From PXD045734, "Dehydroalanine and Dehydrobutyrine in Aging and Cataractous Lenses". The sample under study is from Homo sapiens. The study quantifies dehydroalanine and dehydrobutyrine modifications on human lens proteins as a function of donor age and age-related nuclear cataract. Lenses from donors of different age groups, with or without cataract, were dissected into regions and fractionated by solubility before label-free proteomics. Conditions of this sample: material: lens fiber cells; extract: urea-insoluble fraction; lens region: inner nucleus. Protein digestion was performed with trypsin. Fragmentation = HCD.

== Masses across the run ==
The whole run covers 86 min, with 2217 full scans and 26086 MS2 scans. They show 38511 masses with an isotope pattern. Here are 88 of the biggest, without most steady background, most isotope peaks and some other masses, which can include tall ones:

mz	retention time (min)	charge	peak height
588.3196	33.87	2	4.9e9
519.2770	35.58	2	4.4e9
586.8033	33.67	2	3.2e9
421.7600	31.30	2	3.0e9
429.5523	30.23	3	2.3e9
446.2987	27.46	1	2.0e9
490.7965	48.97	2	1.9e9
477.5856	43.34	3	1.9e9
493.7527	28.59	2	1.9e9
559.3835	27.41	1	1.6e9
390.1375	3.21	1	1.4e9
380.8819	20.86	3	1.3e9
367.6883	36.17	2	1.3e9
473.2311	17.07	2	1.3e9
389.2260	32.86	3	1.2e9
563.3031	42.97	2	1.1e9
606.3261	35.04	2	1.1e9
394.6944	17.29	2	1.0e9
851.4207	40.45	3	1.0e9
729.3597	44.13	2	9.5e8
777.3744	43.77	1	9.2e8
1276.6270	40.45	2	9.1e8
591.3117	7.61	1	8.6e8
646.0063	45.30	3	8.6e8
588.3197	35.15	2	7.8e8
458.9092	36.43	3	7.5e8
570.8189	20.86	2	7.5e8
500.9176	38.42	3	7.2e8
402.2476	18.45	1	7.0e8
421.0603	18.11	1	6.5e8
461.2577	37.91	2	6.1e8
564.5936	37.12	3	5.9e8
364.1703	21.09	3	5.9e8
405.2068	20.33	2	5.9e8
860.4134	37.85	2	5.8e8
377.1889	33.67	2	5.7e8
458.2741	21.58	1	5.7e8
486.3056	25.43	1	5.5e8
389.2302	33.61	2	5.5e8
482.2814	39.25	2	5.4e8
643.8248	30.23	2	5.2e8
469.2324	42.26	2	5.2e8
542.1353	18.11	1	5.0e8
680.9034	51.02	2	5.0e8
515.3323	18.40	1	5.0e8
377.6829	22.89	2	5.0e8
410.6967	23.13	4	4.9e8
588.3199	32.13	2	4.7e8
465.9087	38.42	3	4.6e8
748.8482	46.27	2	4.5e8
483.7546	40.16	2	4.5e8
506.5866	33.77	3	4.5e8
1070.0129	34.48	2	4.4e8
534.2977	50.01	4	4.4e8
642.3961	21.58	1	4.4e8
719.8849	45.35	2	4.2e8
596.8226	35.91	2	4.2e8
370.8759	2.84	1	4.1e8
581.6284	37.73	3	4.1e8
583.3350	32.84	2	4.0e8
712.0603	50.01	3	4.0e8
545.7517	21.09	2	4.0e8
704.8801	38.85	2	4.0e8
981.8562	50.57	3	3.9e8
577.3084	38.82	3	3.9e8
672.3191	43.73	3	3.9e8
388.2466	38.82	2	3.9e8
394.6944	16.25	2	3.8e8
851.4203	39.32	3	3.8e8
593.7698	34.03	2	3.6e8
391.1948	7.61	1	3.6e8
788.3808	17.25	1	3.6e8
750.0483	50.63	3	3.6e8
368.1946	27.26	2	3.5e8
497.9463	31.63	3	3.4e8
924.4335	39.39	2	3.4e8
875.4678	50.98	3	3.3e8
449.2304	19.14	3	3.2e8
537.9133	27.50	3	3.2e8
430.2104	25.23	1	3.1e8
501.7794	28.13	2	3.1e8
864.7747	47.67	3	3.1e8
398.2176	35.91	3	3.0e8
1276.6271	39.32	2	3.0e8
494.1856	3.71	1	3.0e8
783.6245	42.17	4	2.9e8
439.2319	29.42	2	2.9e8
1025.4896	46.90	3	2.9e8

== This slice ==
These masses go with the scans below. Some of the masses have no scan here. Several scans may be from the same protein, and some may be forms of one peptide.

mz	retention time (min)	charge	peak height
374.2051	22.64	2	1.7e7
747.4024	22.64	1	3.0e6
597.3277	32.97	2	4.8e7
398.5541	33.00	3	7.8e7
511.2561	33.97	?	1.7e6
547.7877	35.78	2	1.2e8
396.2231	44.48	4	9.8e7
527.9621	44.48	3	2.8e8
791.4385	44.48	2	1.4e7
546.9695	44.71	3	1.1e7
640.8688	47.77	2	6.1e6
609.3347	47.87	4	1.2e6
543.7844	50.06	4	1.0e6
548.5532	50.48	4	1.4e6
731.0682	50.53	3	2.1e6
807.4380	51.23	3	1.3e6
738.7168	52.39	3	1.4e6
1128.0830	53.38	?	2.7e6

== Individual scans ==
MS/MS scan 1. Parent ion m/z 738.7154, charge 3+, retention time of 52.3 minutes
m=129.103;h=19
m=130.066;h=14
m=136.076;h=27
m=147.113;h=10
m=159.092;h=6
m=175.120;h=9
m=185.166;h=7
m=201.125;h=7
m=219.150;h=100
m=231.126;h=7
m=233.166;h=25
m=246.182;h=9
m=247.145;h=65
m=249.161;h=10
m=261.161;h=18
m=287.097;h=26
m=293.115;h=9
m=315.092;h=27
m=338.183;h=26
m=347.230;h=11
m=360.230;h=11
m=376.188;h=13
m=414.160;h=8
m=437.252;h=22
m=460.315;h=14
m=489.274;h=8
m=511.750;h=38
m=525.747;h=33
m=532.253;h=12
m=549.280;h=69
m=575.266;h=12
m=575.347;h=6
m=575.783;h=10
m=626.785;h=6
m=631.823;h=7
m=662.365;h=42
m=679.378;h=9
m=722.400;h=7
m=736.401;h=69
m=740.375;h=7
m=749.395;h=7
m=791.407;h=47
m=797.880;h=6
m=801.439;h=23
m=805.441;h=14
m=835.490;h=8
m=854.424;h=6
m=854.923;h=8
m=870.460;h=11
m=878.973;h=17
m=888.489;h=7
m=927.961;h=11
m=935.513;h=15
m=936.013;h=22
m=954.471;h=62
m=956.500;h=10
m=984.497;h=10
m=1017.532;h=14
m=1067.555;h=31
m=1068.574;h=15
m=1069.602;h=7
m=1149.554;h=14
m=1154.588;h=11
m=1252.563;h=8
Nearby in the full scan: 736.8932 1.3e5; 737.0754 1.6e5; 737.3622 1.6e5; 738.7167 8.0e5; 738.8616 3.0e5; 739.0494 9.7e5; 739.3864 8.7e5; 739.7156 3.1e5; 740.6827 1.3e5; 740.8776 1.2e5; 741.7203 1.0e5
Proposed peptide: FVIFLDVKHFS[Phospho]PEDLTVK 98%
From: Alpha-crystallin A chain (CRYAA, P02489)
Labelled peaks:
129.10 y1-18
147.11 y1
219.15 a2
246.18 y2
247.15 b2
347.23 y3
360.23 b3
376.19 int(FLD)
460.32 y4
489.27 int(IFLD)
575.35 y5
626.79 y10^2+
740.38 y12^2+
797.88 y13^2+
801.44 y7
805.44 y14-98^2+
854.42 y14^2+
854.92 y14^2+ iso1
870.46 y8-98
878.97 y15-98^2+
927.96 y15^2+
935.51 y16-98^2+
936.01 y16-98^2+ iso1
984.50 y16^2+
1017.53 y9-98
1154.59 y10-98
1252.56 y10

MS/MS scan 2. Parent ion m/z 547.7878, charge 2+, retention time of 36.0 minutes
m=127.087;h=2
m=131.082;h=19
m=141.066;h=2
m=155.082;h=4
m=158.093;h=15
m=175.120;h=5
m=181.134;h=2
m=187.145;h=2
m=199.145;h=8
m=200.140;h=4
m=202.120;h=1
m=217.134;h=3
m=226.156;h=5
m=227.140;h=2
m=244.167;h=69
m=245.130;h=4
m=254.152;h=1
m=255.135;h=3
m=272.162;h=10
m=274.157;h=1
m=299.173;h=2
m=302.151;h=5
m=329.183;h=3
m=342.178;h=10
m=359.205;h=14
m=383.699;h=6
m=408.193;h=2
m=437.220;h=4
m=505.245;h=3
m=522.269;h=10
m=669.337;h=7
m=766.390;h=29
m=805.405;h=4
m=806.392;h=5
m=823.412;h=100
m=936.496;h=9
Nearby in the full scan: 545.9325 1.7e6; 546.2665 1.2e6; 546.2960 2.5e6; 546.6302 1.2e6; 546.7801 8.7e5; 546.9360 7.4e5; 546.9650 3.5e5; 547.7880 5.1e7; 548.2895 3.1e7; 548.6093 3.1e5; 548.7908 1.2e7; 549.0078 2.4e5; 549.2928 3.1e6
Proposed peptide: [Carbamidomethyl]-TLGPFYPSR 80%
From: Alpha-crystallin A chain (CRYAA, P02489), if the peptide is right
Labelled peaks:
127.09 int(GP-28)
131.08 a1
155.08 int(GP)
158.09 y1-17
175.12 y1
217.13 int(PF-28)
244.17 a2
245.13 int(PF)
254.15 b2-18
272.16 b2
302.15 int(GPF)
329.18 b3
342.18 y3-17
359.21 y3
383.70 y6^2+
408.19 int(PFY)
505.25 y4-17
522.27 y4
669.34 y5
766.39 y6
805.41 y7-18
806.39 y7-17
823.41 y7
936.50 y8

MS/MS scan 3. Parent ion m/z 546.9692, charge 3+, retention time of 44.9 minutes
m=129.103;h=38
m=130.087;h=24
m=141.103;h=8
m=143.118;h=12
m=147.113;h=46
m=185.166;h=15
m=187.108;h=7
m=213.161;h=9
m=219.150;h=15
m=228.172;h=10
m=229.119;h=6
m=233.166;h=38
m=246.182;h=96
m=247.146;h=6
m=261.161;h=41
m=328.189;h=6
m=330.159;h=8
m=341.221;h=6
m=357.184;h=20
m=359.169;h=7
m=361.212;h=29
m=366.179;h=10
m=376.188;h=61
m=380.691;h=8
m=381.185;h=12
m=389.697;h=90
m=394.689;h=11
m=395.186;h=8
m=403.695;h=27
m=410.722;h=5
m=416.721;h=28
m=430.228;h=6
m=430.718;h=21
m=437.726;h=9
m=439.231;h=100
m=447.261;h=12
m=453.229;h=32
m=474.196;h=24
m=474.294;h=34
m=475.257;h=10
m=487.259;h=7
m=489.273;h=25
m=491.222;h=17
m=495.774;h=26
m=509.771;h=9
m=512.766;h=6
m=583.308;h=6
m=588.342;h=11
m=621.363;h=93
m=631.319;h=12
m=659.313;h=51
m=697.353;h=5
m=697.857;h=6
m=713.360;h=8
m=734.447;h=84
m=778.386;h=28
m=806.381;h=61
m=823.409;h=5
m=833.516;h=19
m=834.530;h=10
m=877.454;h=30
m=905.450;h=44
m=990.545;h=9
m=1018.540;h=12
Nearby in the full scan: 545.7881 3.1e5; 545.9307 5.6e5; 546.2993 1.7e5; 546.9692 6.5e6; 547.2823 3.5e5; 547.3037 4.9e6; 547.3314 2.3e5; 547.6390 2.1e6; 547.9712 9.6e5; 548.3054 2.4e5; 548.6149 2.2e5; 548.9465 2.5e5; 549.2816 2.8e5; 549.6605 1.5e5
Proposed peptide: SDRDK[Carbamidomethyl]FVIFLDVK 70%
From: Alpha-crystallin A chain (CRYAA, P02489), if the peptide is right
Labelled peaks:
129.10 y1-18
130.09 y1-17
147.11 y1
185.17 int(VI-28)
213.16 int(VI)
219.15 int(FV-28)
228.17 y2-18
229.12 int(LD)
233.17 int(IF-28)
246.18 y2
247.15 int(FV)
261.16 int(IF)
328.19 int(LDV)
330.16 b5^2+
359.17 b3
361.21 y3
376.19 int(FLD)
394.69 b6-18^2+
395.19 b6-17^2+
403.70 b6^2+
453.23 b7^2+
474.20 b4
474.29 y4
475.26 int(FLDV)
489.27 int(IFLD)
509.77 b8^2+
583.31 b9^2+
621.36 y5
631.32 a5
659.31 b5
734.45 y6
778.39 a6
806.38 b6
833.52 y7
877.45 a7
905.45 b7
990.55 a8
1018.54 b8

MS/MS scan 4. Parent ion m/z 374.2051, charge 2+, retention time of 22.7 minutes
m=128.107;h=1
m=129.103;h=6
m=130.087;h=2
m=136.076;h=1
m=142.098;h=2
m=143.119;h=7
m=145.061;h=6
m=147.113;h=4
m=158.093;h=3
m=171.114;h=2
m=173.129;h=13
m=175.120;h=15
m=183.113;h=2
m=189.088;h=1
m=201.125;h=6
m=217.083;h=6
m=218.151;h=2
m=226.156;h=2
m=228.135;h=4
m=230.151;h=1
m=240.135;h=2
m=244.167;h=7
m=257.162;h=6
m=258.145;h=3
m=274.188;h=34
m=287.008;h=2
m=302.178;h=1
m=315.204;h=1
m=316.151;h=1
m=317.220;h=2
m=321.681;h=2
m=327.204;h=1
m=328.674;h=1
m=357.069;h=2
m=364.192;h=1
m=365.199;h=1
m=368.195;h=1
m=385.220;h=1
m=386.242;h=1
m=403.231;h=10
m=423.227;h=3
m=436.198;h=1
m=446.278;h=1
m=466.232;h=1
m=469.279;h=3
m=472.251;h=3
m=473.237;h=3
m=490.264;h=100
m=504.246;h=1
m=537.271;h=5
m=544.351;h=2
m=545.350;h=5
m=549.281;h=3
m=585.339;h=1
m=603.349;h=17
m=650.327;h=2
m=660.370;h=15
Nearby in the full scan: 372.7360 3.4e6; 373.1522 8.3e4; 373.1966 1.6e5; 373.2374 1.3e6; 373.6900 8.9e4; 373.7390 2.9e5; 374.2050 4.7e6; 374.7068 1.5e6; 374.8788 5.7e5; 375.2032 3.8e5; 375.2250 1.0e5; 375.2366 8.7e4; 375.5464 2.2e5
Proposed peptide: SGISEVR 99%
From: Alpha-crystallin A chain (CRYAA, P02489)
Labelled peaks:
143.12 int(GI-28)
145.06 b2
158.09 y1-17
171.11 int(GI)
173.13 int(IS-28)
175.12 y1
183.11 int(IS-18)
189.09 int(SE-28)
201.13 int(IS)
217.08 int(SE)
230.15 a3
240.14 b3-18
257.16 y2-17
258.15 b3
274.19 y2
302.18 y5^2+
316.15 int(SEV)
321.68 y6-18^2+
365.20 p-18^2+
385.22 y3-18
403.23 y3
472.25 y4-18
473.24 y4-17
490.26 y4
585.34 y5-18
603.35 y5
660.37 y6

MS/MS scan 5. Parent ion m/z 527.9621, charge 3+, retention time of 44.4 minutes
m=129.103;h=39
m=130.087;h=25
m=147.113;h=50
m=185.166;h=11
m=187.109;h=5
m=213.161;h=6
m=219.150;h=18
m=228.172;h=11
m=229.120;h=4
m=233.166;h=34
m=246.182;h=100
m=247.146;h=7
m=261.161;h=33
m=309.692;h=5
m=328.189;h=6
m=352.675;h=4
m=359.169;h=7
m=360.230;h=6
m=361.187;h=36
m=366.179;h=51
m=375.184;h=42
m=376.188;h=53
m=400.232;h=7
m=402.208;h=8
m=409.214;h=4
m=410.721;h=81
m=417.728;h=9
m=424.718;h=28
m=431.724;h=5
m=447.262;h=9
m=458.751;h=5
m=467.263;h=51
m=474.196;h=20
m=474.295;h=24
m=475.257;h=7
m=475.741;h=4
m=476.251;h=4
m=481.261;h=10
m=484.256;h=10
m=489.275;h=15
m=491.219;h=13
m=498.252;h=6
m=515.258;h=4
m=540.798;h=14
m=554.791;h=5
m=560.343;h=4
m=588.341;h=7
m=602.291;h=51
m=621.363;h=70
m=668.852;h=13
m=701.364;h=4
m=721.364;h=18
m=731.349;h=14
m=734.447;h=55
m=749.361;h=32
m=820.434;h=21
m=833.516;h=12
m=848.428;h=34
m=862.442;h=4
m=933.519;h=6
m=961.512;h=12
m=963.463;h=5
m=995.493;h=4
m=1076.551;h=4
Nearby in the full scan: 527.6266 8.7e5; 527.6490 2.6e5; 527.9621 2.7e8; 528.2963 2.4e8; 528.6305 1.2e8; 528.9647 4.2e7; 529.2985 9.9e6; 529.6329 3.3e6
Proposed peptide: SDRDKFVIFLDVK 99%
From: Alpha-crystallin A chain (CRYAA, P02489)
Labelled peaks:
129.10 y1-18
130.09 y1-17
147.11 y1
185.17 int(VI-28)
213.16 int(VI)
219.15 int(FV-28)
228.17 y2-18
229.12 int(LD)
233.17 int(IF-28)
246.18 y2
247.15 int(FV)
261.16 int(IF)
328.19 int(LDV)
359.17 b3
360.23 int(FVI)
366.18 b6-18^2+
375.18 b6^2+
376.19 int(FLD)
400.23 int(RDK)
424.72 b7^2+
474.20 b4
474.30 y4
475.26 int(FLDV)
481.26 b8^2+
489.28 int(IFLD)
515.26 int(DRDK)
554.79 b9^2+
602.29 b5
621.36 y5
668.85 b11^2+
721.36 a6
731.35 b6-18
734.45 y6
749.36 b6
820.43 a7
833.52 y7
848.43 b7
933.52 a8
961.51 b8

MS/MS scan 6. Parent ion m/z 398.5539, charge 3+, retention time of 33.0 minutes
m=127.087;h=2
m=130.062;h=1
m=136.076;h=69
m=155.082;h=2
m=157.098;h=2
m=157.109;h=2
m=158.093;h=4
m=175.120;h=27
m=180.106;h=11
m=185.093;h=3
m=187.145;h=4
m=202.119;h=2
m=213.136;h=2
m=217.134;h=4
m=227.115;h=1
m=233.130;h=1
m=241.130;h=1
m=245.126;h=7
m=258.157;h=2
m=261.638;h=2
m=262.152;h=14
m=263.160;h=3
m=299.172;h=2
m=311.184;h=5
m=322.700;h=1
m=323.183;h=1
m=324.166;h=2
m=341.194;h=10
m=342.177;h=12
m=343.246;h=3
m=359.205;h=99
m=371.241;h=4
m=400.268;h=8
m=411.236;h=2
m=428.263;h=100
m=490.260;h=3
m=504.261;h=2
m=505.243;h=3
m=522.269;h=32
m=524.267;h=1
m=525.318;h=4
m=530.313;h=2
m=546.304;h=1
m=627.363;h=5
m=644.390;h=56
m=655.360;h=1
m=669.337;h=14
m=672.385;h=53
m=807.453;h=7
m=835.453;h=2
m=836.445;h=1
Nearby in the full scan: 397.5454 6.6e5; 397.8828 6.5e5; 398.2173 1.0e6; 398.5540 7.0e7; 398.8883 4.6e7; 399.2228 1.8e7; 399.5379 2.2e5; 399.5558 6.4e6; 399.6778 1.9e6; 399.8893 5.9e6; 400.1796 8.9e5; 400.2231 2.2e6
Proposed peptide: RTLGPFYPSR 99%
From: Alpha-crystallin A chain (CRYAA, P02489)
Labelled peaks:
127.09 int(GP-28)
136.08 imm(Y)
155.08 int(GP)
157.10 int(PS-28)
157.11 y1-18
158.09 y1-17
175.12 y1
180.11 y3^2+
185.09 int(PS)
241.13 b2-17
245.13 y2-17
258.16 b2
261.64 y4^2+
262.15 y2
263.16 b5^2+
341.19 y3-18
342.18 y3-17
343.25 a3
359.21 y3
371.24 b3
400.27 a4
411.24 b4-17
428.26 b4
504.26 y4-18
505.24 y4-17
522.27 y4
525.32 b5
644.39 a6
655.36 b6-17
669.34 y5
672.39 b6
807.45 a7
835.45 b7

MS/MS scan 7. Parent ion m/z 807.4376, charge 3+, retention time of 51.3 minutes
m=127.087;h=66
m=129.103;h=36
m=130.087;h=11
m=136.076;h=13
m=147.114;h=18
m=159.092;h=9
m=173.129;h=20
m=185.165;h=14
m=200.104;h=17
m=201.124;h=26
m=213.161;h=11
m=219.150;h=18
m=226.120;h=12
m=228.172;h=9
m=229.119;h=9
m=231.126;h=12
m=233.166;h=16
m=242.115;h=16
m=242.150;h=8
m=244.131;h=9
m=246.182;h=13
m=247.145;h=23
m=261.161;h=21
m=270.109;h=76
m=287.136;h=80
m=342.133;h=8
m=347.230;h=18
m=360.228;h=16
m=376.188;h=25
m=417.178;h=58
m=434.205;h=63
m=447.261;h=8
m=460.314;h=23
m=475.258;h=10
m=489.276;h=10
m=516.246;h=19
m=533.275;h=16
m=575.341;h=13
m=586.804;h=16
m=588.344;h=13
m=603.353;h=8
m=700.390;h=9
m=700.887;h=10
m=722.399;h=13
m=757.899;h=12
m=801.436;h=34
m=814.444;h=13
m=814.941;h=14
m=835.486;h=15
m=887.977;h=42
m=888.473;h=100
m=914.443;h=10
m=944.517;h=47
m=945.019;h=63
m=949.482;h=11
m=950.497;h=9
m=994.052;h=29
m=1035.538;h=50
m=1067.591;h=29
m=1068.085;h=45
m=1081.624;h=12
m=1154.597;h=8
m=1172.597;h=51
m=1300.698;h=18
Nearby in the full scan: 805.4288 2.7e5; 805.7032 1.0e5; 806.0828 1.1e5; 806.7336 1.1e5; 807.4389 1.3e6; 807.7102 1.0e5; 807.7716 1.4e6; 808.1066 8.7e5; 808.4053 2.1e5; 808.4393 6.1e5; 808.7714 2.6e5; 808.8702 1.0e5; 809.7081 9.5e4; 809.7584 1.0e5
Relative to scan 1, the neutral mass is about 206.17 Da heavier. The peaks in common include scan 1's y1, y2, y3, y4, y5 and y7.
Proposed peptide: DK[Carbamyl]FVIFLDVKHFSPEDLTVK 85%
From: Alpha-crystallin A chain (CRYAA, P02489)
Labelled peaks:
129.10 y1-18
130.09 y1-17
147.11 y1
173.13 int(TV-28)
185.17 int(VI-28)
201.12 int(TV)
213.16 int(VI)
219.15 int(FV-28)
228.17 y2-18
229.12 int(LD)
233.17 int(IF-28)
246.18 y2
247.15 int(FV)
261.16 int(IF)
270.11 b2-17
287.14 b2
342.13 int(PED)
347.23 y3
360.23 int(FVI)
376.19 int(FLD)
417.18 b3-17
434.21 b3
460.31 y4
475.26 int(FLDV)
489.28 int(IFLD)
516.25 b4-17
533.28 b4
575.34 y5
586.80 y10^2+
700.39 y12^2+
700.89 y12^2+ iso1
757.90 y13^2+
801.44 y7
814.44 y14^2+
814.94 y14^2+ iso1
887.98 y15^2+
888.47 y8
944.52 y16^2+
945.02 y16^2+ iso1
994.05 y17^2+
1035.54 y9
1067.59 y18^2+
1068.09 y18^2+ iso1
1154.60 y10-18
1172.60 y10
1300.70 y11

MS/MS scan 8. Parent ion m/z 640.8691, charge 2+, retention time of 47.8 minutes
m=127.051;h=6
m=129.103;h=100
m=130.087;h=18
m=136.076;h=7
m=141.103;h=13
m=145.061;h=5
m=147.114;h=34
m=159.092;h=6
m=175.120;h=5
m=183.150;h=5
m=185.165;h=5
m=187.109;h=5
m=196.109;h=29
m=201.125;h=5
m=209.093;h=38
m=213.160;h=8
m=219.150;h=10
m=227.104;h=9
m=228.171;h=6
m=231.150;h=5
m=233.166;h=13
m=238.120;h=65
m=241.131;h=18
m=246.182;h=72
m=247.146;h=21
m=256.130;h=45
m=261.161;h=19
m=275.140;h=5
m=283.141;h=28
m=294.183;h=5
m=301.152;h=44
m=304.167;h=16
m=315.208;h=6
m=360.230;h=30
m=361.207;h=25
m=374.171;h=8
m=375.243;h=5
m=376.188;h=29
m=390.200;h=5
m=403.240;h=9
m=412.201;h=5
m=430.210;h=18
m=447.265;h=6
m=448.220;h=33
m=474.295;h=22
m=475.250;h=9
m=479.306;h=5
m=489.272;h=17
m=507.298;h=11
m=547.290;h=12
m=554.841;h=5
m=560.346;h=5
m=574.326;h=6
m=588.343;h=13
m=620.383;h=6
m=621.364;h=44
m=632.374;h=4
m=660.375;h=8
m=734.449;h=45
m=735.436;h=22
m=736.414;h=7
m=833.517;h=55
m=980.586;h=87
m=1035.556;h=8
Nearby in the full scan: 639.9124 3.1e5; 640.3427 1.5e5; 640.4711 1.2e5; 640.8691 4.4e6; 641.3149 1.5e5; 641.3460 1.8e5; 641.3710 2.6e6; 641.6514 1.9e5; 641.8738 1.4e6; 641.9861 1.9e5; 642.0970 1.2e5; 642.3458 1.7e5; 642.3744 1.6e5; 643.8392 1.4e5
Compared with scan 5, this peptide measures about 301.14 Da lighter. The peaks in common include that scan's y1, y2, y4, y5, y6 and y7. Moved by the same mass: scan 5's b5 to 301.15 (b2 here), b6 to 448.22 (b3 here), b7 to 547.29 (b4 here), b8 to 660.38 (b5 here).
Proposed peptide: [Carbamidomethyl]-DKFVIFLDVK 80%; D[Carbamidomethyl]KFVIFLDVK 5%
The peaks do not settle the modification site.
From: Alpha-crystallin A chain (CRYAA, P02489)
Labelled peaks (best match):
129.10 y1-18
130.09 y1-17
145.06 a1
147.11 y1
185.17 int(VI-28)
213.16 int(VI)
219.15 int(FV-28)
228.17 y2-18
233.17 int(IF-28)
246.18 y2
247.15 int(FV)
261.16 int(IF)
283.14 b2-18
301.15 b2
360.23 int(FVI)
361.21 y3
375.24 int(KFV)
376.19 int(FLD)
430.21 b3-18
448.22 b3
474.30 y4
489.27 int(IFLD)
507.30 int(FVIF)
547.29 b4
554.84 y9^2+
621.36 y5
660.38 b5
734.45 y6
833.52 y7
980.59 y8
1035.56 b8

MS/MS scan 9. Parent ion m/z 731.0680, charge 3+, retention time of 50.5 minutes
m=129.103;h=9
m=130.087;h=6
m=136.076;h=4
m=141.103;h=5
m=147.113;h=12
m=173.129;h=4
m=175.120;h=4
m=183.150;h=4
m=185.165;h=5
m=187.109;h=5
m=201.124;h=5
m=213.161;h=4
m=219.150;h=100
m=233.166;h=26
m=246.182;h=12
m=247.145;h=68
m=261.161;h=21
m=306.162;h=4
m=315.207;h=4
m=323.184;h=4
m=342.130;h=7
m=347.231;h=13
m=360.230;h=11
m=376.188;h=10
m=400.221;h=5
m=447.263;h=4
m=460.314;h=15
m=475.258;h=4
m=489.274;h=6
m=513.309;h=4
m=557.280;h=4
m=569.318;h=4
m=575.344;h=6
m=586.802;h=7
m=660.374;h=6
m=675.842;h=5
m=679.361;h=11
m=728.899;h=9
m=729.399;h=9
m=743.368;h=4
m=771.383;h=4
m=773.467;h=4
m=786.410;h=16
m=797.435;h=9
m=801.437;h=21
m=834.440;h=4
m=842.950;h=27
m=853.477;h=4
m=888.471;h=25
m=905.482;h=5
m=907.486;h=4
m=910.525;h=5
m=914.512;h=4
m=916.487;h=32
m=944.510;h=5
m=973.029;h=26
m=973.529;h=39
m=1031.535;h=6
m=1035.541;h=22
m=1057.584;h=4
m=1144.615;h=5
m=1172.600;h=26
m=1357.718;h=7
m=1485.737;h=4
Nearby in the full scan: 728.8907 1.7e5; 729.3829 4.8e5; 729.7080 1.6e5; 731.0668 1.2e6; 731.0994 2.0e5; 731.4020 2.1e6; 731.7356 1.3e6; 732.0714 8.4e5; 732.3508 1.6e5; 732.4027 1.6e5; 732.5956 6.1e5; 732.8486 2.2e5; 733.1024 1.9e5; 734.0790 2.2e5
Compared with scan 1, this peptide measures about 22.94 Da lighter. Recurring here: that scan's b2, b3, y1, y2, y3, y4, y5 and y7. Shifted by that mass, divided by the ion's charge: scan 1's y12^2+ to 728.90, y13^2+ to 786.41, y14^2+ to 842.95, y15^2+ to 916.49, y16^2+ to 973.03.
Proposed peptide: FVIFLDVK[Carbamidomethyl]HFSPEDLTVK 90%
From: Alpha-crystallin A chain (CRYAA, P02489)
Labelled peaks:
129.10 y1-18
130.09 y1-17
147.11 y1
173.13 int(TV-28)
185.17 int(VI-28)
201.12 int(TV)
213.16 int(VI)
219.15 a2
233.17 int(IF-28)
246.18 y2
247.15 b2
261.16 int(IF)
323.18 int(K[Carbamidomethyl]H)
342.13 int(PED)
347.23 y3
360.23 b3
376.19 int(FLD)
400.22 int(DVK[Carbamidomethyl])
460.31 y4
475.26 int(FLDV)
489.27 int(IFLD)
513.31 int(LDVK[Carbamidomethyl])
569.32 int(VK[Carbamidomethyl]HF)
575.34 y5
586.80 y10^2+
679.36 y11^2+
728.90 y12^2+
729.40 y12^2+ iso1
786.41 y13^2+
801.44 y7
834.44 y14-17^2+
842.95 y14^2+
888.47 y8
907.49 y15-18^2+
916.49 y15^2+
973.03 y16^2+
973.53 y16^2+ iso1
1035.54 y9
1172.60 y10
1357.72 y11

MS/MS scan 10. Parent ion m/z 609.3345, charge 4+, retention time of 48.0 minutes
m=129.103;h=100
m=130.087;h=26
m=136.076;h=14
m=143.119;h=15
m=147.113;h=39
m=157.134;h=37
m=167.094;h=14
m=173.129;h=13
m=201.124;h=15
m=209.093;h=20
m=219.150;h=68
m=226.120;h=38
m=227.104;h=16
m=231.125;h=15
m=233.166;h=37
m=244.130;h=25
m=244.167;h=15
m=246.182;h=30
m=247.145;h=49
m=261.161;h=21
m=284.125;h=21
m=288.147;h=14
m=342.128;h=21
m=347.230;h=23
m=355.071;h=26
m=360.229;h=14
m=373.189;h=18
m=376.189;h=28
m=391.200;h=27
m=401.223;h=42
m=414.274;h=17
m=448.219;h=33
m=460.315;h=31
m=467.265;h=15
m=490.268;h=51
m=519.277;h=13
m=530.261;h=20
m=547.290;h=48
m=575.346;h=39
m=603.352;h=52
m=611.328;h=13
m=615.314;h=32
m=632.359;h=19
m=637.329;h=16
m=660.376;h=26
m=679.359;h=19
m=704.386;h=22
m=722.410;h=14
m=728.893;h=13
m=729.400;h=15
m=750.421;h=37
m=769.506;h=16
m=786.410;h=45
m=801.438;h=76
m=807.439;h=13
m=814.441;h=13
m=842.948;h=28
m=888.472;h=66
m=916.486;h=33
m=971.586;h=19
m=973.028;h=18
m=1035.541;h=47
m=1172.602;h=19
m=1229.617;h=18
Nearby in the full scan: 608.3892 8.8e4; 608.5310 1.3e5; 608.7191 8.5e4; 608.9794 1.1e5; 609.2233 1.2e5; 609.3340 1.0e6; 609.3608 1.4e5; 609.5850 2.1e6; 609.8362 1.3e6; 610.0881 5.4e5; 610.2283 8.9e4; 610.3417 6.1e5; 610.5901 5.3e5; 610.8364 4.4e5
Relative to scan 7, this peptide measures about 14.02 Da heavier. Recurring here: that scan's y1, y2, y3, y4, y5, y7, y8 and y9.
Proposed peptide: DKFVIFLDVKH[Carbamidomethyl]FSPEDLTVK 70%
From: Alpha-crystallin A chain (CRYAA, P02489), if the peptide is right
Labelled peaks:
129.10 y1-18
130.09 y1-17
147.11 y1
173.13 int(TV-28)
201.12 int(TV)
219.15 int(FV-28)
226.12 b2-18
227.10 b2-17
233.17 int(IF-28)
244.13 b2
246.18 y2
247.15 int(FV)
261.16 int(IF)
342.13 int(PED)
347.23 y3
360.23 int(FVI)
373.19 b3-18
376.19 int(FLD)
391.20 b3
401.22 y7^2+
460.32 y4
467.27 b11^3+
490.27 b4
575.35 y5
603.35 b5
611.33 y15^3+
615.31 y10^2+
679.36 y11^2+
704.39 y6
728.89 y12^2+
729.40 y12^2+ iso1
750.42 b6
786.41 y13^2+
801.44 y7
842.95 y14^2+
888.47 y8
916.49 y15^2+
973.03 y16^2+
1035.54 y9
1229.62 y10

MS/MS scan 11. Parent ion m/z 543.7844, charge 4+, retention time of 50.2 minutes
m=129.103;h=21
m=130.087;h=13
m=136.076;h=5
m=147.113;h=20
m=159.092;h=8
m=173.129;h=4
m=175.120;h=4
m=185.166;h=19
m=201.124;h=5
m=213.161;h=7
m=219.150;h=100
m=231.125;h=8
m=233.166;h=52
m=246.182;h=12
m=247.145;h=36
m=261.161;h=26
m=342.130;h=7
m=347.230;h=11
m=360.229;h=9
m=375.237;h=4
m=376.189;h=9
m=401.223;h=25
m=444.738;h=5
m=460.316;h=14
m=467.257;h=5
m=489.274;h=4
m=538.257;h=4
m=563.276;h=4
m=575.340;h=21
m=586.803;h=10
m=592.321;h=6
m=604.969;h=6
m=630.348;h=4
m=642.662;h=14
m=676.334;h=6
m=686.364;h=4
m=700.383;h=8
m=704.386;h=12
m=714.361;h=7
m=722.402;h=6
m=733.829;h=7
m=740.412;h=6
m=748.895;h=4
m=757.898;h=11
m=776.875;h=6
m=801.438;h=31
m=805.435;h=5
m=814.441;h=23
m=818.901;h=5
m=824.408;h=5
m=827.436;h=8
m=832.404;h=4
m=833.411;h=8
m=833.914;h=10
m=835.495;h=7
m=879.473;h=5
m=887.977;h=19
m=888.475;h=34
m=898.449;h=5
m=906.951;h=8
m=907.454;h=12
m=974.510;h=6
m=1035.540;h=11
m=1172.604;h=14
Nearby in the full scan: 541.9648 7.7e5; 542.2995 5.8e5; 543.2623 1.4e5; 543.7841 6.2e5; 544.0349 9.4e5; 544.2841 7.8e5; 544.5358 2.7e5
Relative to scan 9, the neutral mass is about 19.07 Da lighter. The peaks in common include that scan's y3, y4, y5, y7, y8, y9, y10 and y10^2+. Moved by the same mass, divided by the ion's charge: that scan's y13^2+ to 776.88, y14^2+ to 833.41, y15^2+ to 906.95.
Proposed peptide: FVIFLDVKHFSPEDLTVK, carrying a calcium ion in place of two protons (+37.947 Da) at an undetermined site 90%
From: Alpha-crystallin A chain (CRYAA, P02489)
Labelled peaks:
129.10 y1-18
130.09 y1-17
147.11 y1
173.13 int(TV-28)
185.17 int(VI-28)
201.12 int(TV)
213.16 int(VI)
219.15 a2
233.17 int(IF-28)
246.18 y2
247.15 b2
261.16 int(IF)
342.13 int(PED)
347.23 y3
360.23 b3
401.22 y7^2+
444.74 y8^2+
460.32 y4
467.26 y12^3+
575.34 y5
586.80 y10^2+
604.97 y15^3+
642.66 y16^3+
700.38 y12^2+
704.39 y6
776.88 y13^2+
801.44 y7
824.41 y14-18^2+
833.41 y14^2+
833.91 y14^2+ iso1
888.48 y8
906.95 y15^2+
907.45 y15^2+ iso1
1035.54 y9
1172.60 y10

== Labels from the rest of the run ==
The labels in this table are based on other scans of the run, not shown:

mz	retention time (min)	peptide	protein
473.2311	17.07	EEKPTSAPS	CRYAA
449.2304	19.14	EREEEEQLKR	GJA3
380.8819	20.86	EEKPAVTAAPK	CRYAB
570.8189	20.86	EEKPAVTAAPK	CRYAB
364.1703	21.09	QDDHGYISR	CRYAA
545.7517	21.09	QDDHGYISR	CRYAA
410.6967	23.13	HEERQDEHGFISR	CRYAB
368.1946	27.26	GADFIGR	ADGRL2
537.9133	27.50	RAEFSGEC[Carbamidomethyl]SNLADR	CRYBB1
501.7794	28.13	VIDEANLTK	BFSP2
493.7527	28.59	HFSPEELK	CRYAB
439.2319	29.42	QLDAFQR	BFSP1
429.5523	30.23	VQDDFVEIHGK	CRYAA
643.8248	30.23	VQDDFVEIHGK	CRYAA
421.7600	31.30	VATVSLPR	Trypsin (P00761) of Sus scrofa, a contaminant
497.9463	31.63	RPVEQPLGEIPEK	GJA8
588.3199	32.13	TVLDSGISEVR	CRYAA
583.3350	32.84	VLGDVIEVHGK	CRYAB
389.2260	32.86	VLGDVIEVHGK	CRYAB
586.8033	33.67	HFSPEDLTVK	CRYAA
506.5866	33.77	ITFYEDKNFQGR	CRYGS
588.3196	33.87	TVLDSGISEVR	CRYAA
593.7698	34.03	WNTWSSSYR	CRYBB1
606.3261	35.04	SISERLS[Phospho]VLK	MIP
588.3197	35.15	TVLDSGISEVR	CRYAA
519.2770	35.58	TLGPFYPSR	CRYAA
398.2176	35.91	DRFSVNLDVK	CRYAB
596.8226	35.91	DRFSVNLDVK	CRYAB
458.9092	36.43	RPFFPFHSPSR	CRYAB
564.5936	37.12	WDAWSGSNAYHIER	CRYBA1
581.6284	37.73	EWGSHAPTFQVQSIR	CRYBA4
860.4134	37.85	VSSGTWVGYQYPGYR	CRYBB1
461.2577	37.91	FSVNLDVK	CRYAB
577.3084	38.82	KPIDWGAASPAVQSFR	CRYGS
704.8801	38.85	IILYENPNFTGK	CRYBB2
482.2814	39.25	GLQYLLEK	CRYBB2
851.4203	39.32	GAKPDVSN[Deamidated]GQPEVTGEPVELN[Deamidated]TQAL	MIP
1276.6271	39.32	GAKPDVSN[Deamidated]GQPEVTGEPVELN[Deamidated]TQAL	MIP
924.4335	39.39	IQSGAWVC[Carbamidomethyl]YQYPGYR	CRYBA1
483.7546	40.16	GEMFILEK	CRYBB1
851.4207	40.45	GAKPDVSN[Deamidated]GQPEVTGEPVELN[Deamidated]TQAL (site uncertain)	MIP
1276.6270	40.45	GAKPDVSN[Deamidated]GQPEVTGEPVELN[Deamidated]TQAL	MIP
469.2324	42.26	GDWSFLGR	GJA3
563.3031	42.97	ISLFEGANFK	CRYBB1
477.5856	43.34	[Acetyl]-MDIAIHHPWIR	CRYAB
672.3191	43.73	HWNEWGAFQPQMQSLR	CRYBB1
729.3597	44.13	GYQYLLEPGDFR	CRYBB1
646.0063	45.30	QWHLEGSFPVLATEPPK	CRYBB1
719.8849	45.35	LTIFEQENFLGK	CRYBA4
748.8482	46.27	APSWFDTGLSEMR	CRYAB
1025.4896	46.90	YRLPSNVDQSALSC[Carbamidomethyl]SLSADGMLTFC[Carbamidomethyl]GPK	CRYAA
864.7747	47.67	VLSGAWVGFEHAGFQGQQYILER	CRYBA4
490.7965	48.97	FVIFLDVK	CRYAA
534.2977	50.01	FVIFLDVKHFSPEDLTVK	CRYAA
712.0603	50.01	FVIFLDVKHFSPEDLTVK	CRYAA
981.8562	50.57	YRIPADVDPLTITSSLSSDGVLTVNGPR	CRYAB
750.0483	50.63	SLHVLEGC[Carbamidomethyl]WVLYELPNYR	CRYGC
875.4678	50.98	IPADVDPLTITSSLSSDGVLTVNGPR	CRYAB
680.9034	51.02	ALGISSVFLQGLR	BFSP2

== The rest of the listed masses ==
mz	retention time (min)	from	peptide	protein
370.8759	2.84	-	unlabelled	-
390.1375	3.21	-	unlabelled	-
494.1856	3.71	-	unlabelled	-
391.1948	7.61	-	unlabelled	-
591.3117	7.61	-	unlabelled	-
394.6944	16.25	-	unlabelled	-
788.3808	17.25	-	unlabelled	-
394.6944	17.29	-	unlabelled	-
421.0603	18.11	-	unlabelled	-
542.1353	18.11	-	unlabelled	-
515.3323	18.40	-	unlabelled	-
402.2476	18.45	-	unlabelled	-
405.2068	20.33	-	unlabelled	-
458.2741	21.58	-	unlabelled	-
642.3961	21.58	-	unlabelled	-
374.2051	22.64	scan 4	SGISEVR	CRYAA
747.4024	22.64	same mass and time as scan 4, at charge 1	SGISEVR	CRYAA
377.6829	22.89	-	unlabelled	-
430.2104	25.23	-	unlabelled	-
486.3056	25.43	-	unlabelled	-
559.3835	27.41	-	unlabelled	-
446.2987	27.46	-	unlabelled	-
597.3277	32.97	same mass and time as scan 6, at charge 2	RTLGPFYPSR	CRYAA
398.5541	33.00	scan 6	RTLGPFYPSR	CRYAA
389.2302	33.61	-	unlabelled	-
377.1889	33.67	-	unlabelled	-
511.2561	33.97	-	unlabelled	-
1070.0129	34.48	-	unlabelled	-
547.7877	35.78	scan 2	[Carbamidomethyl]-TLGPFYPSR (uncertain)	CRYAA, if the peptide is right
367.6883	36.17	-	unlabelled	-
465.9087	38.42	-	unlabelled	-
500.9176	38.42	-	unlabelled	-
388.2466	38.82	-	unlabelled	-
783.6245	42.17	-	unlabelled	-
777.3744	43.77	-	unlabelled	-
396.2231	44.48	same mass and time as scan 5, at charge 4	SDRDKFVIFLDVK	CRYAA
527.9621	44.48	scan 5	SDRDKFVIFLDVK	CRYAA
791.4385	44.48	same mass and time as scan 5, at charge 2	SDRDKFVIFLDVK	CRYAA
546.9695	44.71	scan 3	SDRDK[Carbamidomethyl]FVIFLDVK (uncertain)	CRYAA, if the peptide is right
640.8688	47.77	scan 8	[Carbamidomethyl]-DKFVIFLDVK (site uncertain)	CRYAA
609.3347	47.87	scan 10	DKFVIFLDVKH[Carbamidomethyl]FSPEDLTVK (uncertain)	CRYAA, if the peptide is right
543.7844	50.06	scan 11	FVIFLDVKHFSPEDLTVK, carrying a calcium ion in place of two protons (+37.947 Da) at an undetermined site	CRYAA
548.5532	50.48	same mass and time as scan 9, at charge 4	FVIFLDVK[Carbamidomethyl]HFSPEDLTVK	CRYAA
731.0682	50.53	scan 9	FVIFLDVK[Carbamidomethyl]HFSPEDLTVK	CRYAA
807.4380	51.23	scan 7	DK[Carbamyl]FVIFLDVKHFSPEDLTVK	CRYAA
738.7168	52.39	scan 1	FVIFLDVKHFS[Phospho]PEDLTVK	CRYAA
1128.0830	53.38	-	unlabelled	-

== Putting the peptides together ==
- Scans 1, 4, 5, 6, 7, 8, 9 and 11: 6 peptides of Alpha-crystallin A chain (CRYAA, P02489). These scans cover residues 12-21 and 59-88 of its 173 residues. Scans 2, 3 and 10 may belong here too.